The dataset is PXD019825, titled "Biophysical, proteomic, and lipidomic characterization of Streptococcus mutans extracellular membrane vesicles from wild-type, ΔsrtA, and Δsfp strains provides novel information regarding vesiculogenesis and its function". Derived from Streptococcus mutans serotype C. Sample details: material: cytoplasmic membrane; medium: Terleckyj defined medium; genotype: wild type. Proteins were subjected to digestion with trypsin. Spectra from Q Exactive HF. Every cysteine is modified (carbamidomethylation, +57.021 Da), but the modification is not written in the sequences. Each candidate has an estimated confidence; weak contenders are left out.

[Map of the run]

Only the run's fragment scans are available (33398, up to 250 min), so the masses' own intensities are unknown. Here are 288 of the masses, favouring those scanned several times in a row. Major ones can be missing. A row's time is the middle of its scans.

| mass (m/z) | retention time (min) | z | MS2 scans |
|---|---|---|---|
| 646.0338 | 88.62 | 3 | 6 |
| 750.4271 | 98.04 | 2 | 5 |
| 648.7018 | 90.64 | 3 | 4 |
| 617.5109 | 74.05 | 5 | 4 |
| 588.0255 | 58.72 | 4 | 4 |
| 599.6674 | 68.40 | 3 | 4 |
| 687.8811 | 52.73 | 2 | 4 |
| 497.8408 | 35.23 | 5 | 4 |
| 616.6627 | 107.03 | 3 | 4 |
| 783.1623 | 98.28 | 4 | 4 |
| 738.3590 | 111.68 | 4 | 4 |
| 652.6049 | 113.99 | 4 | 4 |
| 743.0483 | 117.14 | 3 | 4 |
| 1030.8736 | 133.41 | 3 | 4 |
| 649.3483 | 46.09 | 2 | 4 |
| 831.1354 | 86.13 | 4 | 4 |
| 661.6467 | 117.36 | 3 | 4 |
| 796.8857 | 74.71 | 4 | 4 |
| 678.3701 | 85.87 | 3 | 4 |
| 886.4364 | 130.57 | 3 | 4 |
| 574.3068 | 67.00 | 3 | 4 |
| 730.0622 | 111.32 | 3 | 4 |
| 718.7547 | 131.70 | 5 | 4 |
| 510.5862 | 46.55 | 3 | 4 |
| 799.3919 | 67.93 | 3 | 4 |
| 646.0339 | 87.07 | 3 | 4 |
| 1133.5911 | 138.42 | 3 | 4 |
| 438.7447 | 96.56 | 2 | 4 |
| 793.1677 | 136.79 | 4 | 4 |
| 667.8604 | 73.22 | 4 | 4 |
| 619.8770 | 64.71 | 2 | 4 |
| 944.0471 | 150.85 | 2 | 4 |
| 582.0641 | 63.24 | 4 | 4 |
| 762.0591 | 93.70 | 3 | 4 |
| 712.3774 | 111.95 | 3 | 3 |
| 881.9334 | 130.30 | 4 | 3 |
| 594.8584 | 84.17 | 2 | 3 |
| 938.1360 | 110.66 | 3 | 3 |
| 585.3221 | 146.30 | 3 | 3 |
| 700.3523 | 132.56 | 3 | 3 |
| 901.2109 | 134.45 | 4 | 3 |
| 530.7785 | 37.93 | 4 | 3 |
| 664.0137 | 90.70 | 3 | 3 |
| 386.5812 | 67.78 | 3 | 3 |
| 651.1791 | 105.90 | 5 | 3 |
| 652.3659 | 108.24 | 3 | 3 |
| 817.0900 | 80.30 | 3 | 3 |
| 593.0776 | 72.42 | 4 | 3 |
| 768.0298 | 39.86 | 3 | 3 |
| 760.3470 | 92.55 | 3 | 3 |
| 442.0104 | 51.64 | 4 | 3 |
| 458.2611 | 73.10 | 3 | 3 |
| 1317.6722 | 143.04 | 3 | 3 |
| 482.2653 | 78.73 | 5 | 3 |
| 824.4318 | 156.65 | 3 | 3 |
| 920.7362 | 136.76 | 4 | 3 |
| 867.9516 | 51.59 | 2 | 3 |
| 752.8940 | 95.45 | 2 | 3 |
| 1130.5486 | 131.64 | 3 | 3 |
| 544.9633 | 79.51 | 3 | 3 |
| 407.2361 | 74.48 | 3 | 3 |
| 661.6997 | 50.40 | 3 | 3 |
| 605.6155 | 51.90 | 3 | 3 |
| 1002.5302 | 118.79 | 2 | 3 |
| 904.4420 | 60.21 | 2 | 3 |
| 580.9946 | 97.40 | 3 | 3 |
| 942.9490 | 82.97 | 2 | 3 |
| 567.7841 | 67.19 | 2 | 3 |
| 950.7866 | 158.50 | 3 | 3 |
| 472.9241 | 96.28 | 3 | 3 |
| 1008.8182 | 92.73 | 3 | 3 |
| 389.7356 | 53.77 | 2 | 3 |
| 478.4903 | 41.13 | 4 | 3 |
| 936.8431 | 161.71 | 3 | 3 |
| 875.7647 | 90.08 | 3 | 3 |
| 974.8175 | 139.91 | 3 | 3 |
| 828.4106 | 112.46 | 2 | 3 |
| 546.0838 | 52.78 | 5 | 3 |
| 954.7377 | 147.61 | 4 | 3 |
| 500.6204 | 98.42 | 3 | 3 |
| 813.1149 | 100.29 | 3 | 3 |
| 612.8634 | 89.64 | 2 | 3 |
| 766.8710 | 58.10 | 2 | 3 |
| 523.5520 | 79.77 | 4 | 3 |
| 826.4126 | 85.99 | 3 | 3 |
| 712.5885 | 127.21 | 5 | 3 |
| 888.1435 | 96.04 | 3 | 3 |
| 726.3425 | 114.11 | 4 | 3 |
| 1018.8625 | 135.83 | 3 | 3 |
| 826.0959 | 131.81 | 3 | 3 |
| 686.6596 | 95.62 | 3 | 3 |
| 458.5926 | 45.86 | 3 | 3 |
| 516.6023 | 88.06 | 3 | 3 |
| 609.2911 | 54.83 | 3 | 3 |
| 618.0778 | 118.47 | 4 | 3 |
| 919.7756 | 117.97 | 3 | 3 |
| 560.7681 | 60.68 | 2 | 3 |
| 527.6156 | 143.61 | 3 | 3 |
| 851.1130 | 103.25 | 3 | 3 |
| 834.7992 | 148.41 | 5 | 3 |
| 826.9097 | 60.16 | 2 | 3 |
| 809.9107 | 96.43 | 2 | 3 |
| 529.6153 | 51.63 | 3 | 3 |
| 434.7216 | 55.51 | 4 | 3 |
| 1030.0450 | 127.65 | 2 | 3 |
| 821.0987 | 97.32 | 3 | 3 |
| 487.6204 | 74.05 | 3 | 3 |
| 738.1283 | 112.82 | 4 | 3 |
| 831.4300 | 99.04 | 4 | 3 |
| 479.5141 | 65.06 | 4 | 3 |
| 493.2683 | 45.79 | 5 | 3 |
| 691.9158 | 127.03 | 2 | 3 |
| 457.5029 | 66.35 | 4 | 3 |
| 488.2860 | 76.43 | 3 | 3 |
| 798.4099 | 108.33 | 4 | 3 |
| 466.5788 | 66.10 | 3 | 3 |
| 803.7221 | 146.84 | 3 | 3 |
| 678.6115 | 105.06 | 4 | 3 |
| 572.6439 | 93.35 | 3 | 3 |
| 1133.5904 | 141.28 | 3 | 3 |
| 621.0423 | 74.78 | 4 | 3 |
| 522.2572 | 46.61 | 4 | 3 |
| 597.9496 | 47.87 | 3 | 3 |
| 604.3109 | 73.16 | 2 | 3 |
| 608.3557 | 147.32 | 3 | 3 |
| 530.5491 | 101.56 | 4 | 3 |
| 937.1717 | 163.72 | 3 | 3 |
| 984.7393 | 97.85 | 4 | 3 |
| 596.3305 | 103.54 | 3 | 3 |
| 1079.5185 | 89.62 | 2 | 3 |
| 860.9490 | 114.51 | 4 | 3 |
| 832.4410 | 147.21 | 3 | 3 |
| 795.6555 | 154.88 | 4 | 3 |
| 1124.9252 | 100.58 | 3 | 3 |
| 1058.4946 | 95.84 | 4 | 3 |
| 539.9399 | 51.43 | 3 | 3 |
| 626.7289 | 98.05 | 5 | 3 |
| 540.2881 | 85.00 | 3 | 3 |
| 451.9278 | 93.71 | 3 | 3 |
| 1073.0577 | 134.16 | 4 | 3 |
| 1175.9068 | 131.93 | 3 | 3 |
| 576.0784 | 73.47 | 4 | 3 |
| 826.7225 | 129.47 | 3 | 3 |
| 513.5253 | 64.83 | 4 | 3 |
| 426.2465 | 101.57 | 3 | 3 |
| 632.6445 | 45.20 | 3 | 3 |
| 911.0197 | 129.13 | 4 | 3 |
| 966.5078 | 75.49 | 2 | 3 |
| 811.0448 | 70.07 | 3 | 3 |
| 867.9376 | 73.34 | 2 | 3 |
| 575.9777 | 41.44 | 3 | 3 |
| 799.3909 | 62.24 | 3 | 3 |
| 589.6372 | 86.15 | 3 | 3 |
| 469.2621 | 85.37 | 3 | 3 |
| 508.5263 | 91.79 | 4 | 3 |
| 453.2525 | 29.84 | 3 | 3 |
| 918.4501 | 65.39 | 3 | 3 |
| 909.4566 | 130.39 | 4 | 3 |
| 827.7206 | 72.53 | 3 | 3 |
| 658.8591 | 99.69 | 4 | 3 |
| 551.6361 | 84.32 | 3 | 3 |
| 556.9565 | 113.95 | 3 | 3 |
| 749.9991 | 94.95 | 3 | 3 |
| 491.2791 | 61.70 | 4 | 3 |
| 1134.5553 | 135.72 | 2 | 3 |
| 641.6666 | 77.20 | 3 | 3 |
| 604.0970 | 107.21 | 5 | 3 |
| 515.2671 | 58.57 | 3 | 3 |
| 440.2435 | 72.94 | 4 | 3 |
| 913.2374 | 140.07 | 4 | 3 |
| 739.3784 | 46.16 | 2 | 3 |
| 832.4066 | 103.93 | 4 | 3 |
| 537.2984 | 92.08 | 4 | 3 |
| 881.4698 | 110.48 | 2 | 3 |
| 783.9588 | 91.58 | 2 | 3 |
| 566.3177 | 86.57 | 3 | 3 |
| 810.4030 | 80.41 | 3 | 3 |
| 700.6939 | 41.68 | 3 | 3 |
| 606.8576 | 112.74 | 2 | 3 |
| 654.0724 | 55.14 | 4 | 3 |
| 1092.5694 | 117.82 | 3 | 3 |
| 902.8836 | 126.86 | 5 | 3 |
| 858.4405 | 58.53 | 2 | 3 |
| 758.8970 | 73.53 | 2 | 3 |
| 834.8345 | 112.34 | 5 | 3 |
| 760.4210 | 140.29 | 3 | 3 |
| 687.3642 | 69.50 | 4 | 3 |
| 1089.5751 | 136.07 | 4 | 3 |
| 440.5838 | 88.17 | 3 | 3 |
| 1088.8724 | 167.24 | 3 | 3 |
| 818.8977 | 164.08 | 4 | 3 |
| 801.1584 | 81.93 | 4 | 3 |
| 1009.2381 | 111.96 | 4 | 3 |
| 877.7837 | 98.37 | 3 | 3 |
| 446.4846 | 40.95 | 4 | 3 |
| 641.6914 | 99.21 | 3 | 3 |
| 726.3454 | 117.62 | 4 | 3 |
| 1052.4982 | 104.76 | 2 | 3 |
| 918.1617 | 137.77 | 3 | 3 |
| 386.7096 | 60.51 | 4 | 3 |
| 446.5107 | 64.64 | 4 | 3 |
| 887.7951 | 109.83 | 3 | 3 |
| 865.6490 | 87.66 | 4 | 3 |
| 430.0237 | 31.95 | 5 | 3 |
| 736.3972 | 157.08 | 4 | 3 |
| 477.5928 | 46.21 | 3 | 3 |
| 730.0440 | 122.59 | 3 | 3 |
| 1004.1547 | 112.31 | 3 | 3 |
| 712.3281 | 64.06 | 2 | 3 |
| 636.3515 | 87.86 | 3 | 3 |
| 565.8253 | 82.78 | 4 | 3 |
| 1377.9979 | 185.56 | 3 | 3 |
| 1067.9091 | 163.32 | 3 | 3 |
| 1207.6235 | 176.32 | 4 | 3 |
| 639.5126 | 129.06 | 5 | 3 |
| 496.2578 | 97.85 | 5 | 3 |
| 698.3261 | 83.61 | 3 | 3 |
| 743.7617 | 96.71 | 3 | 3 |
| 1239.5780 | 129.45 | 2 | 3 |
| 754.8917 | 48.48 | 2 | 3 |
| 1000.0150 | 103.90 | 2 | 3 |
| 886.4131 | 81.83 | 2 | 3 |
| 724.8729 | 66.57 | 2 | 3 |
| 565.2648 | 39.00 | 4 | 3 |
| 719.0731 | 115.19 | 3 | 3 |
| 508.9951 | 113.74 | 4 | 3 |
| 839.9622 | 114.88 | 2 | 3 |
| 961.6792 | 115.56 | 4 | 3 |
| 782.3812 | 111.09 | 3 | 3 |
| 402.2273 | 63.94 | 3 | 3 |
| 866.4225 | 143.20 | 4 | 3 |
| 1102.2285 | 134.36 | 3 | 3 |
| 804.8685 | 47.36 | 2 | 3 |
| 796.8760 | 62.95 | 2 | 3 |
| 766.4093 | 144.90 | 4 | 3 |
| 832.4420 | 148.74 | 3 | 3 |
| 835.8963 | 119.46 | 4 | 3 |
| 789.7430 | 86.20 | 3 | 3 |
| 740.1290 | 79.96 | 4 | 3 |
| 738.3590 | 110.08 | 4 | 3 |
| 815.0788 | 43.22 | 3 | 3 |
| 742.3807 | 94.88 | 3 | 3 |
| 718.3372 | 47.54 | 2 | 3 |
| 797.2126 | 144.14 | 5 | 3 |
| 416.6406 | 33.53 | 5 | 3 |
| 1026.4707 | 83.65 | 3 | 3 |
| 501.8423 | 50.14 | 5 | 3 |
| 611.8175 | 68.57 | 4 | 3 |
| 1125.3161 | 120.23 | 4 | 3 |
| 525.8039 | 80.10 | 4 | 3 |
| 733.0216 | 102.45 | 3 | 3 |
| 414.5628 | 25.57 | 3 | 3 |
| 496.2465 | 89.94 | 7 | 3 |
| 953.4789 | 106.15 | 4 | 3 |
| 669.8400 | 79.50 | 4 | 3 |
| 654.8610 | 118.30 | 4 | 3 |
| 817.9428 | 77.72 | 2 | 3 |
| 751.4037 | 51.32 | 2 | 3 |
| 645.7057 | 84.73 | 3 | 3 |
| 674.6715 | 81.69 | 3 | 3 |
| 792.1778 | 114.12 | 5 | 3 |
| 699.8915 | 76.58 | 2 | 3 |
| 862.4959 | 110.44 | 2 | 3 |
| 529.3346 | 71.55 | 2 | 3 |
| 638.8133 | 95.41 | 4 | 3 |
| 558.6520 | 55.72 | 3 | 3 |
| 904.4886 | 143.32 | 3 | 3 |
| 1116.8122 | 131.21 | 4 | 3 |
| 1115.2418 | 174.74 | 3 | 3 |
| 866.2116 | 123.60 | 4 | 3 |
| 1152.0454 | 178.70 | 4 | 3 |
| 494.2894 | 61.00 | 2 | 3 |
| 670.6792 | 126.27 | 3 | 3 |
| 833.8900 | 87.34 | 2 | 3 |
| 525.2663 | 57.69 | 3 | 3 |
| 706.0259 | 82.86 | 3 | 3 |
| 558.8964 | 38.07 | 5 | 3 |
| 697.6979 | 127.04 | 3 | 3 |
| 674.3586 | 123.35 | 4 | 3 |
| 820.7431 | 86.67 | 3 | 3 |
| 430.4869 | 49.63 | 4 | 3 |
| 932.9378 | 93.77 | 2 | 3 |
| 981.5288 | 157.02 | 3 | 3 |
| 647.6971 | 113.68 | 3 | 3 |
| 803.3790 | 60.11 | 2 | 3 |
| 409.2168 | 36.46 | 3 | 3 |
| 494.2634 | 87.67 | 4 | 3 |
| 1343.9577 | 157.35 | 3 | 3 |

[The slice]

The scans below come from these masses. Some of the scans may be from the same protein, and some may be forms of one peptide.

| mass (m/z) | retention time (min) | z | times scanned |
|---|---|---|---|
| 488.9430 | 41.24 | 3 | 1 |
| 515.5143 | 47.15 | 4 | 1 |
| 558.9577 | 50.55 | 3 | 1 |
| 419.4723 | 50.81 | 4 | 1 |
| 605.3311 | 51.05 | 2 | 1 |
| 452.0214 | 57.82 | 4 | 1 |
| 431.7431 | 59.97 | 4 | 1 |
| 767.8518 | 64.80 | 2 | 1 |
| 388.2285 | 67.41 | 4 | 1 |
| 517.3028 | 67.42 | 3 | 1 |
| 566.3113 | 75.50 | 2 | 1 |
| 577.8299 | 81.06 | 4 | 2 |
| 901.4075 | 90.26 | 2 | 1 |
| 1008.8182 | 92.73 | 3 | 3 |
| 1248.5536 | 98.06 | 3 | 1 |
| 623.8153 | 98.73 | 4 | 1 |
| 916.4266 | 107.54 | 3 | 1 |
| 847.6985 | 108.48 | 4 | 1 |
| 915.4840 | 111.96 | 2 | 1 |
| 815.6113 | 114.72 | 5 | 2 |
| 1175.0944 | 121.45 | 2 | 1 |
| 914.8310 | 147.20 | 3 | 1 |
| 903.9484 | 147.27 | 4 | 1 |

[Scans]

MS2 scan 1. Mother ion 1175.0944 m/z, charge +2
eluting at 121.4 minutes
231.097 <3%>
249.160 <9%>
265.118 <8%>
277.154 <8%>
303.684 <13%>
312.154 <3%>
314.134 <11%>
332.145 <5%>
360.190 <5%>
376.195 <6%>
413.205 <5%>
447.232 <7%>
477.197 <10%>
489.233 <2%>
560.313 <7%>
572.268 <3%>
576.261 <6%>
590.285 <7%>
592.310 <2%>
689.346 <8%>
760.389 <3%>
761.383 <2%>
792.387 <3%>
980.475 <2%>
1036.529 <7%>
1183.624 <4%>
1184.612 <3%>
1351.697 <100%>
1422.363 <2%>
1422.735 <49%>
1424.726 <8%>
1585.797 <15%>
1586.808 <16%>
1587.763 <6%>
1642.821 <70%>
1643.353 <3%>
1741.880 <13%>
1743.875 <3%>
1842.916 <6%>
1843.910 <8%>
Matched peaks: 1351.697 [y13], 1642.821 [y16], 1422.735 [y14], 1586.808 [y15 isotope], 1585.797 [y15], 1741.880 [y17], 314.134 [int. TET-H2O], 249.160 [a2], 277.154 [b2], 265.118 [int. YT], 689.346 [y7], 1843.910 [y18 isotope], 560.313 [y6], 447.232 [y5], 590.285 [b5-H2O], 1036.529 [y10], 1842.916 [y18], 376.195 [y4], 360.190 [b3-H2O], 332.145 [int. TET], 1183.624 [y11], 760.389 [y8], 231.097 [int. TE], 592.310 [y11²⁺], 980.475 [b9-H2O], 489.233 [b4-H2O]
Possible sequences:
#1 IYTETVGYAPAFYIAEIAGGSR (0.99)

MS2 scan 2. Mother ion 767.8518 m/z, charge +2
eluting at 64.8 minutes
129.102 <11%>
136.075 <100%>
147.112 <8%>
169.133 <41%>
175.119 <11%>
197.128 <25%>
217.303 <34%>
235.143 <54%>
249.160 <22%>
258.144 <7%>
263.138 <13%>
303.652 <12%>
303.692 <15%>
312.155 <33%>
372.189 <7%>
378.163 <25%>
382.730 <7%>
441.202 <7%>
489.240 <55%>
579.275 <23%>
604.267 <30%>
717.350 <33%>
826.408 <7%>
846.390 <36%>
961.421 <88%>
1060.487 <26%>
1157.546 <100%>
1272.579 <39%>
Matched peaks: 136.075 [immonium Y], 1157.546 [y10], 961.421 [y8], 489.240 [y4], 235.143 [a2], 169.133 [int. PV-CO], 1272.579 [y11], 846.390 [y7], 312.155 [int. DPV], 717.350 [y6], 604.267 [y5], 1060.487 [y9], 197.128 [int. PV], 378.163 [b3], 579.275 [y10²⁺], 263.138 [b2], 175.119 [y1]
Possible sequences:
#1 VYDPVDELDGQER (0.99)

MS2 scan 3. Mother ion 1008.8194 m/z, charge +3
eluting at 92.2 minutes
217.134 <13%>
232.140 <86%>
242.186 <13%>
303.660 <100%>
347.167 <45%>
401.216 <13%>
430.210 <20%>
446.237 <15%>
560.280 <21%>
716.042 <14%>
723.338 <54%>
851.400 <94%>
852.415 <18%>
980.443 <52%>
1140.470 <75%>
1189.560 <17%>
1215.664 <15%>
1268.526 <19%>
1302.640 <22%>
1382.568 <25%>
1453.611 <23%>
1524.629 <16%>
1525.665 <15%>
Matched peaks: 851.400 [y8], 232.140 [y2], 1140.470 [y10], 723.338 [y6], 980.443 [y9], 347.167 [y3], 1382.568 [y12], 1453.611 [y13], 560.280 [y5], 430.210 [int. FPQG], 1268.526 [y11], 1524.629 [y14], 446.237 [y4], 242.186 [b2]
Possible sequences:
#1 LKPFPQGFLWGGATAANQCEGAYNVDGR (0.90)

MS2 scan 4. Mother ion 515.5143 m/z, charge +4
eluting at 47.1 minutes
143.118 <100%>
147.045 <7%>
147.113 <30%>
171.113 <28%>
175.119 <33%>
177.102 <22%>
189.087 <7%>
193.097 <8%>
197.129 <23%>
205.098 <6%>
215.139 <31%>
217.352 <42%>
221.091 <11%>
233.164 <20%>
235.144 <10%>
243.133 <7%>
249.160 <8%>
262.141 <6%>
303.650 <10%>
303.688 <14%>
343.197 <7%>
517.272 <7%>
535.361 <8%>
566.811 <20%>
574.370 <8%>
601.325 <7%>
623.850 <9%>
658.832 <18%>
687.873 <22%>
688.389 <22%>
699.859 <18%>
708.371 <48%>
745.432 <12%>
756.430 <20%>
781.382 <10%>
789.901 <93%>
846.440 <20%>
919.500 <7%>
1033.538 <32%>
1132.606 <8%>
Matched peaks: 789.901 [y14²⁺], 708.371 [y13²⁺], 175.119 [y1], 846.440 [y15²⁺], 658.832 [y12²⁺], 699.859 [y13-NH3²⁺], 745.432 [y7], 221.091 [b2], 781.382 [y14-NH3²⁺], 193.097 [a2], 574.370 [y5], 601.325 [y11²⁺]
Possible sequences:
#1 YGFIYVDRDNAGNGTLKR (0.99)

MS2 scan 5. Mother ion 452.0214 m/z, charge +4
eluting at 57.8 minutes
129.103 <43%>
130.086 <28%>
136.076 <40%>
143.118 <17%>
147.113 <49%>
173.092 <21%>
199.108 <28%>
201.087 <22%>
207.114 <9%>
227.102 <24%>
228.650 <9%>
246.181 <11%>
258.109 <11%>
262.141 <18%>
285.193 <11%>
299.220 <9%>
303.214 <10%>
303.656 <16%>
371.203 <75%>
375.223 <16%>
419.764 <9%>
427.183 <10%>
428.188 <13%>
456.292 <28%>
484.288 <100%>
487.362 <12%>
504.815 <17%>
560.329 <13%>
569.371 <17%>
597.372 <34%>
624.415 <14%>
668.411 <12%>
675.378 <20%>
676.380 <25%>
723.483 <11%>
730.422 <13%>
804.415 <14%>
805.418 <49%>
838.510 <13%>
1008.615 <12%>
Matched peaks: 484.288 [b4], 371.203 [b3], 147.113 [y1], 129.103 [y1-H2O], 597.372 [b5], 130.086 [y1-NH3], 456.292 [a4], 201.087 [int. AE], 173.092 [int. AE-CO], 504.815 [y9²⁺], 624.415 [y5], 838.510 [y7], 560.329 [y10-H2O²⁺], 487.362 [y4], 1008.615 [y9], 668.411 [b6], 723.483 [y6], 246.181 [y2], 258.109 [int. AEG], 419.764 [y7²⁺]
Possible sequences:
#1 VRDIIAEGLDVHKLVK (0.99)

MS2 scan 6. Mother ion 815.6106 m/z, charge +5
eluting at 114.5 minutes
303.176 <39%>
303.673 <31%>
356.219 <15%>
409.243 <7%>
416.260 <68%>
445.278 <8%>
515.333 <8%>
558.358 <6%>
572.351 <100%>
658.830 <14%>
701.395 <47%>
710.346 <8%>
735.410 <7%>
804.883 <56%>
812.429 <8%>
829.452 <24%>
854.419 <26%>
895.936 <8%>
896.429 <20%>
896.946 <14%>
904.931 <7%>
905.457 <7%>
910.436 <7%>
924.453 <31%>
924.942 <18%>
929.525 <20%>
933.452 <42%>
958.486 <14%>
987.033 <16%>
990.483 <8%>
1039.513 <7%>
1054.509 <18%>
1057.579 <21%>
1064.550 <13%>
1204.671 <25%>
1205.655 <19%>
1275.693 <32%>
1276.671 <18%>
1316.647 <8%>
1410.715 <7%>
Matched peaks: -
Possible sequences: unknown

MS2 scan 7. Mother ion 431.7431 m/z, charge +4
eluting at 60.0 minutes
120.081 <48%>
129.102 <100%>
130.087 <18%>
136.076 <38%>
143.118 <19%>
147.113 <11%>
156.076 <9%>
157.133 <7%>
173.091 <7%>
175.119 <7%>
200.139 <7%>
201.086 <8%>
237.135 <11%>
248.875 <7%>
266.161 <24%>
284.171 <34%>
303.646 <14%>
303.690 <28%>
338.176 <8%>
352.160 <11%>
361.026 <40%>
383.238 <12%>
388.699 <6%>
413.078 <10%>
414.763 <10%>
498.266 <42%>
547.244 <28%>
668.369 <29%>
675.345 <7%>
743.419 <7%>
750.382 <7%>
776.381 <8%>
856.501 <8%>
Matched peaks: 129.102 [y1-H2O], 498.266 [y4], 284.171 [y2], 668.369 [y6], 266.161 [y2-H2O], 130.087 [y1-NH3], 383.238 [y3], 352.160 [int. DVH], 147.113 [y1], 856.501 [b7], 743.419 [b6]
Possible sequences:
#1 MKVRDIIAEGLDVHK (0.99)

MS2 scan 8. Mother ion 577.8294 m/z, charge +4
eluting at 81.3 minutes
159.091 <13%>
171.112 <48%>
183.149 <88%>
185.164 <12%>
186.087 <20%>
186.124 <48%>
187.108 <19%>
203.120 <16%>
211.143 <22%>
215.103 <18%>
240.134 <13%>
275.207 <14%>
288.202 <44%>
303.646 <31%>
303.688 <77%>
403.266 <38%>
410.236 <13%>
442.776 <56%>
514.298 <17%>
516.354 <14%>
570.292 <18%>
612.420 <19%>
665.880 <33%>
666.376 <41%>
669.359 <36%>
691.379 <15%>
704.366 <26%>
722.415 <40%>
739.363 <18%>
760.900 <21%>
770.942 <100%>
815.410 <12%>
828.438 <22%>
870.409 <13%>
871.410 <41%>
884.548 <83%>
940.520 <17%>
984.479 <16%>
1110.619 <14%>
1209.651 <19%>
Matched peaks: 770.942 [y14²⁺], 171.112 [b2], 722.415 [y13²⁺], 403.266 [y4], 669.359 [b7], 665.880 [y12²⁺], 612.420 [y6-NH3], 570.292 [b6], 514.298 [y14³⁺], 275.207 [y2], 516.354 [y5]
Possible sequences:
#1 GLANVDVVPIGEDRFPIIAGKK (0.90)

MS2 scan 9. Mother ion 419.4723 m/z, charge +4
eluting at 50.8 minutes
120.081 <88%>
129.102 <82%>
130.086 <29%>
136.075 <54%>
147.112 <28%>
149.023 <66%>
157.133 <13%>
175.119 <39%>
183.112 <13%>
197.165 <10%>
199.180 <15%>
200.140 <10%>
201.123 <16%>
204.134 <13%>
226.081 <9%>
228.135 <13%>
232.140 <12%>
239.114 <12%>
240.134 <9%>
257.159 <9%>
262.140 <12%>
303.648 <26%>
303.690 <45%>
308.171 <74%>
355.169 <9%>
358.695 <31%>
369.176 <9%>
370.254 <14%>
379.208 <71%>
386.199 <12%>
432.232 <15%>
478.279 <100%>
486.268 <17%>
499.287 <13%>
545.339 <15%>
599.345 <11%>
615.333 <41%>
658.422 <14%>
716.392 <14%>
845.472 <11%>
Matched peaks: 478.279 [y4], 120.081 [b2-H2O²⁺], 308.171 [y5²⁺], 379.208 [y3], 615.333 [y5], 175.119 [y1], 358.695 [y6²⁺], 432.232 [y7²⁺], 716.392 [y6], 228.135 [int. LN], 499.287 [b4], 386.199 [b3], 239.114 [int. TH], 232.140 [y2], 200.140 [int. LN-CO], 240.134 [b2-NH3], 369.176 [b3-NH3], 257.159 [b2]
Possible sequences:
#1 KQELNQAFTHVFGR (0.99)

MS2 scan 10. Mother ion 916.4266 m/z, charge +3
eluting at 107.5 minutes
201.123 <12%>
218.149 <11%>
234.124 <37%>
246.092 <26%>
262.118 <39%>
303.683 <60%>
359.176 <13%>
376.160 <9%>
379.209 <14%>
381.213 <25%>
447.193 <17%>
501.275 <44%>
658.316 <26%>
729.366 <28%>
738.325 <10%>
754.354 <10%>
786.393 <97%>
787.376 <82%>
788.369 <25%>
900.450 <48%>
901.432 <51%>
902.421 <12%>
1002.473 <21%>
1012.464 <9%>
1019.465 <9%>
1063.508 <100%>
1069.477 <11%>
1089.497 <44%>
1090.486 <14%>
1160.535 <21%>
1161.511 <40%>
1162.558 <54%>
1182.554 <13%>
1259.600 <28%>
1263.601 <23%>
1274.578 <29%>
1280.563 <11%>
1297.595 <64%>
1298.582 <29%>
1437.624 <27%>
Matched peaks: -
Possible sequences: no reliable match

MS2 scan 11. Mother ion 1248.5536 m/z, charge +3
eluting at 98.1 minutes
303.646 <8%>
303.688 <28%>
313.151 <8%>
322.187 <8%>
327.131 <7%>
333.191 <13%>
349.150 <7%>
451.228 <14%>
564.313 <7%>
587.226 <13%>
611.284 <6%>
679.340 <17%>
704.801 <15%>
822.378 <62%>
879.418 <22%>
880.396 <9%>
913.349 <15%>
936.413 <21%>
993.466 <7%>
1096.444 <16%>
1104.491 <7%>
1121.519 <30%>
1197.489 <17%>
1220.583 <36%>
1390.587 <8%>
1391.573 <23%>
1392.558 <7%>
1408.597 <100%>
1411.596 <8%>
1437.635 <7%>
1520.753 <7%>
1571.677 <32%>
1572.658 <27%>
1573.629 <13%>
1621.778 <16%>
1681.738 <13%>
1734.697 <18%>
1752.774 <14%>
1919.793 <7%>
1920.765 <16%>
Matched peaks: 1408.597 [y11], 822.378 [y6], 1220.583 [b11], 1571.677 [y12], 1121.519 [b10], 1391.573 [y11-NH3], 879.418 [b8], 936.413 [y7], 1734.697 [y13], 679.340 [b6], 1197.489 [y9], 1096.444 [y8], 704.801 [y11²⁺], 1752.774 [b16], 451.228 [b4], 587.226 [int. PNTCN], 1681.738 [b15], 333.191 [y2], 313.151 [int. PNT], 1390.587 [y11-H2O], 322.187 [b3], 564.313 [b5], 1437.635 [b13], 1919.793 [y15], 993.466 [b9], 327.131 [int. YY], 1104.491 [b10-NH3], 349.150 [int. GQY], 611.284 [y4]
Possible sequences:
#1 LAHEIDAENQVGCMLAAGQYYPNTCNPNDYWK picked at isotope +1 (0.98)

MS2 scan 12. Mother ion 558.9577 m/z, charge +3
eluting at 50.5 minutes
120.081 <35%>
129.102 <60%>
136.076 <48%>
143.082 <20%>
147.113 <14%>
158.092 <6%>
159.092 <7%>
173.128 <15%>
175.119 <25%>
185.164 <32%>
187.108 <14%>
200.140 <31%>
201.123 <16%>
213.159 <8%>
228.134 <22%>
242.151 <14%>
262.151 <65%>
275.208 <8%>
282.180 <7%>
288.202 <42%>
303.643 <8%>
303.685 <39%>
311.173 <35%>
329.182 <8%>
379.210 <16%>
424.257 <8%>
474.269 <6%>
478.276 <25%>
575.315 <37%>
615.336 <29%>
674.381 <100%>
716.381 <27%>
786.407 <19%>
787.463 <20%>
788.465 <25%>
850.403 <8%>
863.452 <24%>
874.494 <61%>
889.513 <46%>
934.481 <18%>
The same neutral mass as scan 9, at another charge and at about the same time. The peaks in common include that scan's y1, y3, y4, y5 and y6.
Matched peaks: 120.081 [b2-H2O²⁺], 615.336 [y5], 716.381 [y6], 478.276 [y4], 175.119 [y1], 863.452 [y7], 934.481 [y8], 379.210 [y3], 158.092 [y1-NH3]
Possible sequences:
#1 KQELNQAFTHVFGR (0.90)
Probable co-eluting peptide: AAVSIVVVDSR (2+, m/z 558.33): 143.082 [b2], 242.151 [b3], 262.151 [y2], 329.182 [b4], 575.315 [y5], 674.381 [y6], 787.463 [y7], 874.494 [y8]

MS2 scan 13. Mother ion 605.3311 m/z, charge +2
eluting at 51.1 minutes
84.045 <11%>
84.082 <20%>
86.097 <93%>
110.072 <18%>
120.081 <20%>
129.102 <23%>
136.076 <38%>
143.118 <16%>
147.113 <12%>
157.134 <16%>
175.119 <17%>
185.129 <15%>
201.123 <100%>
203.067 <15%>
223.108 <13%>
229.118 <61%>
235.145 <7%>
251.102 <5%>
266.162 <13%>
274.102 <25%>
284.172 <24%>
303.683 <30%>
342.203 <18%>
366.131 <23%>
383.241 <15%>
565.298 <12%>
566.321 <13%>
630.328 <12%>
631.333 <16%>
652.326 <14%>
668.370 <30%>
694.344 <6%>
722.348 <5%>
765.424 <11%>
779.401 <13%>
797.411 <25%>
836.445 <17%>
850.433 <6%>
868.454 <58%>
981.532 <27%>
Against scan 7, this peptide measures about 514.30 Da lighter. Shared peaks include scan 7's y1, y2, y3 and y6. Moved by the same mass: scan 7's b6 to 229.118 (b2 here), b7 to 342.203 (b3 here).
Matched peaks: 201.123 [a2], 86.097 [immonium L/I], 229.118 [b2], 868.454 [y8], 668.370 [y6], 981.532 [y9], 797.411 [y7], 284.172 [y2], 129.102 [y1-H2O], 84.082 [immonium K-NH3], 342.203 [b3], 110.072 [immonium H], 157.134 [int. IA-CO], 185.129 [int. IA], 383.241 [y3], 266.162 [y2-H2O], 779.401 [y7-H2O], 147.113 [y1], 84.045 [immonium E-H2O]
Possible sequences:
#1 DIIAEGLDVHK (0.90)

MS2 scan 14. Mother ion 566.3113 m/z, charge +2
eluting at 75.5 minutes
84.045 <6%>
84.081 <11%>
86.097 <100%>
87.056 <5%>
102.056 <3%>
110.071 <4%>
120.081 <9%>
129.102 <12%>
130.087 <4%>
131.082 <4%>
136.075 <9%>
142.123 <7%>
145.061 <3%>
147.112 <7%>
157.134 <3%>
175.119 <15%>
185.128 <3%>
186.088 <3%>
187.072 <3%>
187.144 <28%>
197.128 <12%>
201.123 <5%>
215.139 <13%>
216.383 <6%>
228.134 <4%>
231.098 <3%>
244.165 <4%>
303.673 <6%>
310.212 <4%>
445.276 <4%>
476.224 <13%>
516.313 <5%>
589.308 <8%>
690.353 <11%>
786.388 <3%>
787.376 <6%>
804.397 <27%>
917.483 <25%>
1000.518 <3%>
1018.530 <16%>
Matched peaks: 86.097 [immonium L/I], 187.144 [a2], 804.397 [y6], 917.483 [y7], 1018.530 [y8], 175.119 [y1], 215.139 [b2], 476.224 [y3], 197.128 [b2-H2O], 690.353 [y5], 589.308 [y4], 787.376 [y6-NH3], 87.056 [immonium N], 310.212 [b3-H2O], 228.134 [int. LN], 786.388 [y6-H2O], 1000.518 [y8-H2O]
Possible sequences:
#1 ITLNTIWDR (0.99)

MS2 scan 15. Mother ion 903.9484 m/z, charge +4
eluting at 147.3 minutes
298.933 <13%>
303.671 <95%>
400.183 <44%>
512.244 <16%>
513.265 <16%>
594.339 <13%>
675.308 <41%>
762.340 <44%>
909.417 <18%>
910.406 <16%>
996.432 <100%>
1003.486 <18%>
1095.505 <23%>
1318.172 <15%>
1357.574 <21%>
Matched peaks: 996.432 [y8], 400.183 [b4], 762.340 [y6], 675.308 [y5], 1095.505 [y9], 909.417 [y7], 512.244 [y4], 513.265 [b5]
Possible sequences:
#1 DGLNIVMTQEDLQLLKENTVDFVSFSYYSSR picked at isotope +1 (0.85)

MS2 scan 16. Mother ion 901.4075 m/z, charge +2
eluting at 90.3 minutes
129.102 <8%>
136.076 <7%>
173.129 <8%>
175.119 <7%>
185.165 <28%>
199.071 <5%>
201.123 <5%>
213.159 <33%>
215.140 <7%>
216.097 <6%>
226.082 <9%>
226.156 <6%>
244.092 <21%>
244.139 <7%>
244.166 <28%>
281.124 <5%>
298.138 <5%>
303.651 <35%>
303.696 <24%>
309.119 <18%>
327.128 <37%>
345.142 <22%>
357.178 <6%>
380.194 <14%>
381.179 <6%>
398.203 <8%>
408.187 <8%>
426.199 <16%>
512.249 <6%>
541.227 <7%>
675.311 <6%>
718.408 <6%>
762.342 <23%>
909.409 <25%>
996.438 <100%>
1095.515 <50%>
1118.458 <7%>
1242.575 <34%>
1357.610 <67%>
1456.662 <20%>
Matched peaks: 996.438 [y8], 1357.610 [y11], 1095.515 [y9], 327.128 [b3-H2O], 1242.575 [y10], 909.409 [y7], 762.342 [y6], 345.142 [b3], 244.092 [b2], 1456.662 [y12], 426.199 [b4-H2O], 226.082 [b2-H2O], 173.129 [int. TV-CO], 175.119 [y1], 541.227 [b5-H2O], 244.139 [y2-H2O], 136.076 [immonium Y], 512.249 [y4], 675.311 [y5], 216.097 [a2], 201.123 [int. TV]
Possible sequences:
#1 ENTVDFVSFSYYSSR picked at isotope +1 (0.99)

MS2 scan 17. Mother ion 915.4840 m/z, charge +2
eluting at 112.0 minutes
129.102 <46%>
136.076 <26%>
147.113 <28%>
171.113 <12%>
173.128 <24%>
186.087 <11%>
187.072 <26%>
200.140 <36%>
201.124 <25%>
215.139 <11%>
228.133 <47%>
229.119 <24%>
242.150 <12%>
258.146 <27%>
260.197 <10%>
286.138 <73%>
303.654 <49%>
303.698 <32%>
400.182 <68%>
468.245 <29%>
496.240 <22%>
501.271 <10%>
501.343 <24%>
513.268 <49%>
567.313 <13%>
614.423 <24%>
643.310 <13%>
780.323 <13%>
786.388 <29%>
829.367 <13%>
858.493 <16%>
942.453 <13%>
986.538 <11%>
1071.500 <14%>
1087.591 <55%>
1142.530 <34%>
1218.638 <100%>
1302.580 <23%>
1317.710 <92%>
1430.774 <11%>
Matched peaks: 1218.638 [y10], 1317.710 [y11], 286.138 [b3], 400.182 [b4], 1087.591 [y9], 513.268 [b5], 228.133 [int. LN], 129.102 [y1-H2O], 200.140 [int. LN-CO], 147.113 [y1], 258.146 [a3], 201.124 [int. DL-CO], 229.119 [int. DL], 501.343 [y4], 614.423 [y5], 496.240 [b5-NH3], 858.493 [y7], 171.113 [int. GL], 242.150 [int. LQ], 986.538 [y8], 1430.774 [y12], 260.197 [y2]
Possible sequences:
#1 DGLNIVMTQEDLQLLK (0.99)
Probable co-eluting peptide: GEVELCAEIADYFADK (2+, m/z 915.42): 187.072 [b2], 643.310 [y5], 829.367 [y7], 942.453 [y8], 1071.500 [y9], 1142.530 [y10]

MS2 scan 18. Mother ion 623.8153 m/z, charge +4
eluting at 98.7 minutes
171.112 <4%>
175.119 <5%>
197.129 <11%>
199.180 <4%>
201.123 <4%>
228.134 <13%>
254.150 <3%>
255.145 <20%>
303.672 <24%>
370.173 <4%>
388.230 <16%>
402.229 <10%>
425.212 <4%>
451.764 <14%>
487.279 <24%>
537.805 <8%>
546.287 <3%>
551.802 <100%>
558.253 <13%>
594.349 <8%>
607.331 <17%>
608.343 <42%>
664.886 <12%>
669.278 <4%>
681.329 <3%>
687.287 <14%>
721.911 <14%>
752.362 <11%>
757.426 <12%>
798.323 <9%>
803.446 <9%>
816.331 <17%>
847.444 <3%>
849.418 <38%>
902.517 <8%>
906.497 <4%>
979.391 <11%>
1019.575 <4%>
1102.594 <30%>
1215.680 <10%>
Matched peaks: 551.802 [b10²⁺], 608.343 [b11²⁺], 1102.594 [b10], 487.279 [b9²⁺], 255.145 [y2], 607.331 [b5], 816.331 [y7], 451.764 [b8²⁺], 721.911 [b13²⁺], 687.287 [y6], 558.253 [y5], 228.134 [int. IN], 664.886 [b12²⁺], 757.426 [b14²⁺], 979.391 [y8], 197.129 [int. PV], 1215.680 [b11], 402.229 [b7²⁺], 803.446 [b7], 798.323 [y7-H2O], 902.517 [b8], 370.173 [y3], 171.112 [int. VA], 669.278 [y6-H2O]
Possible sequences:
#1 DVVRHPVVAEIINAYEESTDVH (0.99)

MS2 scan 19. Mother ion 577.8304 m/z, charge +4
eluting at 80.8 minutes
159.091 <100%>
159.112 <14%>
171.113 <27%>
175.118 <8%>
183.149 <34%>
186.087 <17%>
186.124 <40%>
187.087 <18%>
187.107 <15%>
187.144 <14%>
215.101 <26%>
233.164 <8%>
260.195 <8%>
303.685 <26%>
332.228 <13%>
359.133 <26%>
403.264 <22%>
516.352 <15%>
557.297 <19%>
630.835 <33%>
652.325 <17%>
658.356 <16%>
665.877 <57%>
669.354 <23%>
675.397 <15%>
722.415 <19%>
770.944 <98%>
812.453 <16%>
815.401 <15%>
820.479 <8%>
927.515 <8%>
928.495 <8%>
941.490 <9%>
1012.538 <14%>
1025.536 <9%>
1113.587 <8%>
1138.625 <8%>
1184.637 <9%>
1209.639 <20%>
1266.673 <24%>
The same precursor as scan 8. Shared peaks include scan 8's b2, b7, y4, y5, y12²⁺, y13²⁺ and y14²⁺.
Matched peaks: 770.944 [y14²⁺], 665.877 [y12²⁺], 171.113 [b2], 669.354 [b7], 403.264 [y4], 722.415 [y13²⁺], 652.325 [b7-NH3], 516.352 [y5], 332.228 [y3], 927.515 [y17²⁺], 820.479 [y15²⁺]
Possible sequences:
#1 GLANVDVVPIGEDRFPIIAGKK (0.90)

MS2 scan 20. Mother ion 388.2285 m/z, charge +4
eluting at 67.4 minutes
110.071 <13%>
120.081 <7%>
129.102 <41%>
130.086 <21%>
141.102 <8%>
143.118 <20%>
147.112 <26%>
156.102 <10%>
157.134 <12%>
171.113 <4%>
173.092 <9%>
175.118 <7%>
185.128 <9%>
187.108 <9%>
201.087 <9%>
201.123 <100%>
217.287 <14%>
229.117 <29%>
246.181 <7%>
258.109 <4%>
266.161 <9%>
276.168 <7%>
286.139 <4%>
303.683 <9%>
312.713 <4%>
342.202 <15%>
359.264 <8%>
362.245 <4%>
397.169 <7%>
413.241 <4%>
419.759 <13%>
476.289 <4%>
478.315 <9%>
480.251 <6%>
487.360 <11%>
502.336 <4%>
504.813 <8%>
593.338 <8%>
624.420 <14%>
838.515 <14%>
Compared with scan 5, this peptide measures about 255.17 Da lighter. The peaks in common include scan 5's y1, y2, y4, y5, y7, y7²⁺ and y9²⁺. Moved by the same mass: that scan's b4 to 229.117 (b2 here), b5 to 342.202 (b3 here), b6 to 413.241 (b4 here).
Matched peaks: 201.123 [a2], 129.102 [y1-H2O], 229.117 [b2], 147.112 [y1], 130.086 [y1-NH3], 143.118 [int. GL-CO], 342.202 [b3], 624.420 [y5], 838.515 [y7], 419.759 [y7²⁺], 110.071 [immonium H], 157.134 [int. IA-CO], 487.360 [y4], 266.161 [int. HK], 173.092 [int. AE-CO], 478.315 [int. VHKL], 201.087 [int. AE], 185.128 [int. IA], 504.813 [y9²⁺], 359.264 [y3], 246.181 [y2], 171.113 [int. GL], 258.109 [int. AEG], 362.245 [y6²⁺], 312.713 [y5²⁺], 286.139 [int. GLD], 413.241 [b4]
Possible sequences:
#1 DIIAEGLDVHKLVK (0.99)

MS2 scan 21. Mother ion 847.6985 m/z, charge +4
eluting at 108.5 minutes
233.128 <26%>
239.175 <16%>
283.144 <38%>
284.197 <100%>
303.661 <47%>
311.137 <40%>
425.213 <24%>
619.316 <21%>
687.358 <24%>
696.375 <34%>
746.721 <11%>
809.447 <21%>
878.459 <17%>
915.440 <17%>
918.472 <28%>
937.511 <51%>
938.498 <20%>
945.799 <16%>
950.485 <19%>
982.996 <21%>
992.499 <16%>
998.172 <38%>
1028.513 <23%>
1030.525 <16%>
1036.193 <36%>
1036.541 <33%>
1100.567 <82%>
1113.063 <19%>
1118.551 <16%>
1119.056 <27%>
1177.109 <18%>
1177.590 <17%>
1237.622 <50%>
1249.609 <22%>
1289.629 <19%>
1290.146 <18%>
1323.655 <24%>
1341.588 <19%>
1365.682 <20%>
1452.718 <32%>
Matched peaks: -
Possible sequences: not identified

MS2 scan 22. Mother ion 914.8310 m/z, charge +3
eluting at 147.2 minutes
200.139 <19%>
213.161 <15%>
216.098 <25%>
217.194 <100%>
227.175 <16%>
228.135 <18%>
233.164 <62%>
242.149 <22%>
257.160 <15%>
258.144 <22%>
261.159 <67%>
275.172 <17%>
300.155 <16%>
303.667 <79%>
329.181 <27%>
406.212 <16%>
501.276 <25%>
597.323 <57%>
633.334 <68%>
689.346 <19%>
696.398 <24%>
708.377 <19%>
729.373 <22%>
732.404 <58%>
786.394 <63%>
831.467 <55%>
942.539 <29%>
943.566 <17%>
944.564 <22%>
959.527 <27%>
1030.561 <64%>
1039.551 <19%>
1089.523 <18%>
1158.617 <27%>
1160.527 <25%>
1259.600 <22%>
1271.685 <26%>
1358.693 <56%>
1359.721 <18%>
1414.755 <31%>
Matched peaks: 633.334 [y5], 261.159 [b2], 1030.561 [y9], 786.394 [b7], 233.164 [a2], 732.404 [y6], 597.323 [int. PISALD], 831.467 [y7], 1158.617 [y10], 329.181 [int. SIQ], 959.527 [y8], 1271.685 [y11], 242.149 [int. IQ], 258.144 [y2-NH3], 689.346 [b6], 200.139 [int. QV-CO], 1039.551 [b10-H2O], 228.135 [int. QV], 275.172 [y2], 227.175 [int. II], 406.212 [y3], 300.155 [int. IAD], 257.160 [y2-H2O]
Possible sequences:
#1 FIIADEPISALDVSIQAQVVNLMQK (0.90)

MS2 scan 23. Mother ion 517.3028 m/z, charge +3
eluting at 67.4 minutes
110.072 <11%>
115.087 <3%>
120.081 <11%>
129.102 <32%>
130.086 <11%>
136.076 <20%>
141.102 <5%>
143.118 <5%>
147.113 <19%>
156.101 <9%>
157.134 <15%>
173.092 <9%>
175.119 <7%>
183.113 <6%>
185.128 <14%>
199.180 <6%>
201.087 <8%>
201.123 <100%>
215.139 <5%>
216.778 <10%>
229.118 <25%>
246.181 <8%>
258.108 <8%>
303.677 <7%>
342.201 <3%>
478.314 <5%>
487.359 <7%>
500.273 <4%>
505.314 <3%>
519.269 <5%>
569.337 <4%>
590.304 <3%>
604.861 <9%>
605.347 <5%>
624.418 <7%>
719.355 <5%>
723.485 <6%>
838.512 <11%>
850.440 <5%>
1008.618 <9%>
The same neutral mass as scan 20, at another charge and at about the same time. The peaks in common include scan 20's b2, b3, y1, y2, y4, y5 and y7.
Matched peaks: 201.123 [a2], 129.102 [y1-H2O], 229.118 [b2], 147.113 [y1], 157.134 [int. IA-CO], 185.128 [int. IA], 130.086 [y1-NH3], 838.512 [y7], 110.072 [immonium H], 1008.618 [y9], 173.092 [int. AE-CO], 246.181 [y2], 258.108 [int. AEG], 201.087 [int. AE], 624.418 [y5], 487.359 [y4], 723.485 [y6], 478.314 [int. VHKL], 569.337 [y10²⁺], 342.201 [b3]
Possible sequences:
#1 DIIAEGLDVHKLVK (0.99)

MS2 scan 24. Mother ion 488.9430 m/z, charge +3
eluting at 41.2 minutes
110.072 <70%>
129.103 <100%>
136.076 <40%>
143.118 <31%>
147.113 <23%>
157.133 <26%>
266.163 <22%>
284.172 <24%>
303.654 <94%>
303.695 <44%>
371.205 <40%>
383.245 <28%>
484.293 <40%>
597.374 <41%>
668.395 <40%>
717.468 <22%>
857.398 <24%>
Relative to scan 13, the neutral mass is about 255.16 Da heavier. Shared peaks include scan 13's y1, y2 and y3. Shifted by that mass: that scan's b3 to 597.374 (b5 here).
Matched peaks: 129.103 [y1-H2O], 110.072 [immonium H], 597.374 [b5], 371.205 [b3], 484.293 [b4], 383.245 [y3], 284.172 [y2], 147.113 [y1], 266.163 [y2-H2O]
Possible sequences:
#1 VRDIIAEGLDVHK (0.99)

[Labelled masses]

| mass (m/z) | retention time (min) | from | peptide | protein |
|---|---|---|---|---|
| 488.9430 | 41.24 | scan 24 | VRDIIAEGLDVHK | oppF |
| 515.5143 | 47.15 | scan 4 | YGFIYVDRDNAGNGTLKR | a variant or close relative of 6-phospho-beta-glucosidase (A0AAX1K4K0) |
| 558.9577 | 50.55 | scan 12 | KQELNQAFTHVFGR | galK |
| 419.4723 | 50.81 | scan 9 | KQELNQAFTHVFGR | galK |
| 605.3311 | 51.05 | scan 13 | DIIAEGLDVHK | oppF |
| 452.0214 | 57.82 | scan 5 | VRDIIAEGLDVHKLVK | oppF |
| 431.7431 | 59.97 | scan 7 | MKVRDIIAEGLDVHK | oppF |
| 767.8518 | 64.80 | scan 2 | VYDPVDELDGQER | oppF |
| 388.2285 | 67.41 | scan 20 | DIIAEGLDVHKLVK | oppF |
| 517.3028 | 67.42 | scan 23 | DIIAEGLDVHKLVK | oppF |
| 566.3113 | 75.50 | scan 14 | ITLNTIWDR | 6-phospho-beta-glucosidase (A0AAX1K4K0) |
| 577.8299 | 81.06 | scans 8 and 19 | GLANVDVVPIGEDRFPIIAGKK | 6-phospho-beta-glucosidase (A0AAX1K4K0) |
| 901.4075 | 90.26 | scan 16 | ENTVDFVSFSYYSSR picked at isotope +1 | 6-phospho-beta-glucosidase (A0AAX1K4K0) |
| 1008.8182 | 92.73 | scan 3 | LKPFPQGFLWGGATAANQCEGAYNVDGR | 6-phospho-beta-glucosidase (A0AAX1K4K0) |
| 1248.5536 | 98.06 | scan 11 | LAHEIDAENQVGCMLAAGQYYPNTCNPNDYWK picked at isotope +1 | a variant or close relative of 6-phospho-beta-glucosidase (A0AAX1K4K0) |
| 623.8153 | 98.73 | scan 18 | DVVRHPVVAEIINAYEESTDVH | PhoH-like protein (A0AAX1K2P1) |
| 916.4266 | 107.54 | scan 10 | unassigned | - |
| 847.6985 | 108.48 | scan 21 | unassigned | - |
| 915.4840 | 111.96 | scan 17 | DGLNIVMTQEDLQLLK | 6-phospho-beta-glucosidase (A0AAX1K4K0) |
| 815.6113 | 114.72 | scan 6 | unassigned | - |
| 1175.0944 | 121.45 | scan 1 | IYTETVGYAPAFYIAEIAGGSR | galK |
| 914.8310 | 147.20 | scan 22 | FIIADEPISALDVSIQAQVVNLMQK | oppF |
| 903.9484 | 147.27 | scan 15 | DGLNIVMTQEDLQLLKENTVDFVSFSYYSSR picked at isotope +1 | 6-phospho-beta-glucosidase (A0AAX1K4K0) |

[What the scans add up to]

- Scans 1, 9 and 12: 2 peptides of Galactokinase (galK, P96993). These scans cover residues 3-16 and 364-385 of its 390 residues.
- Scans 2, 5, 7, 13, 20, 22, 23 and 24: 7 peptides of Oligopeptide transport ATP-binding protein OppF (oppF, P72479). These scans cover residues 107-124, 174-198 and 272-284 of its 308 residues.
- Scans 3, 4, 8, 11, 14, 15, 16, 17 and 19: 8 peptides of 6-phospho-beta-glucosidase (IGS65_002750, A0AAX1K4K0) or of its close relatives.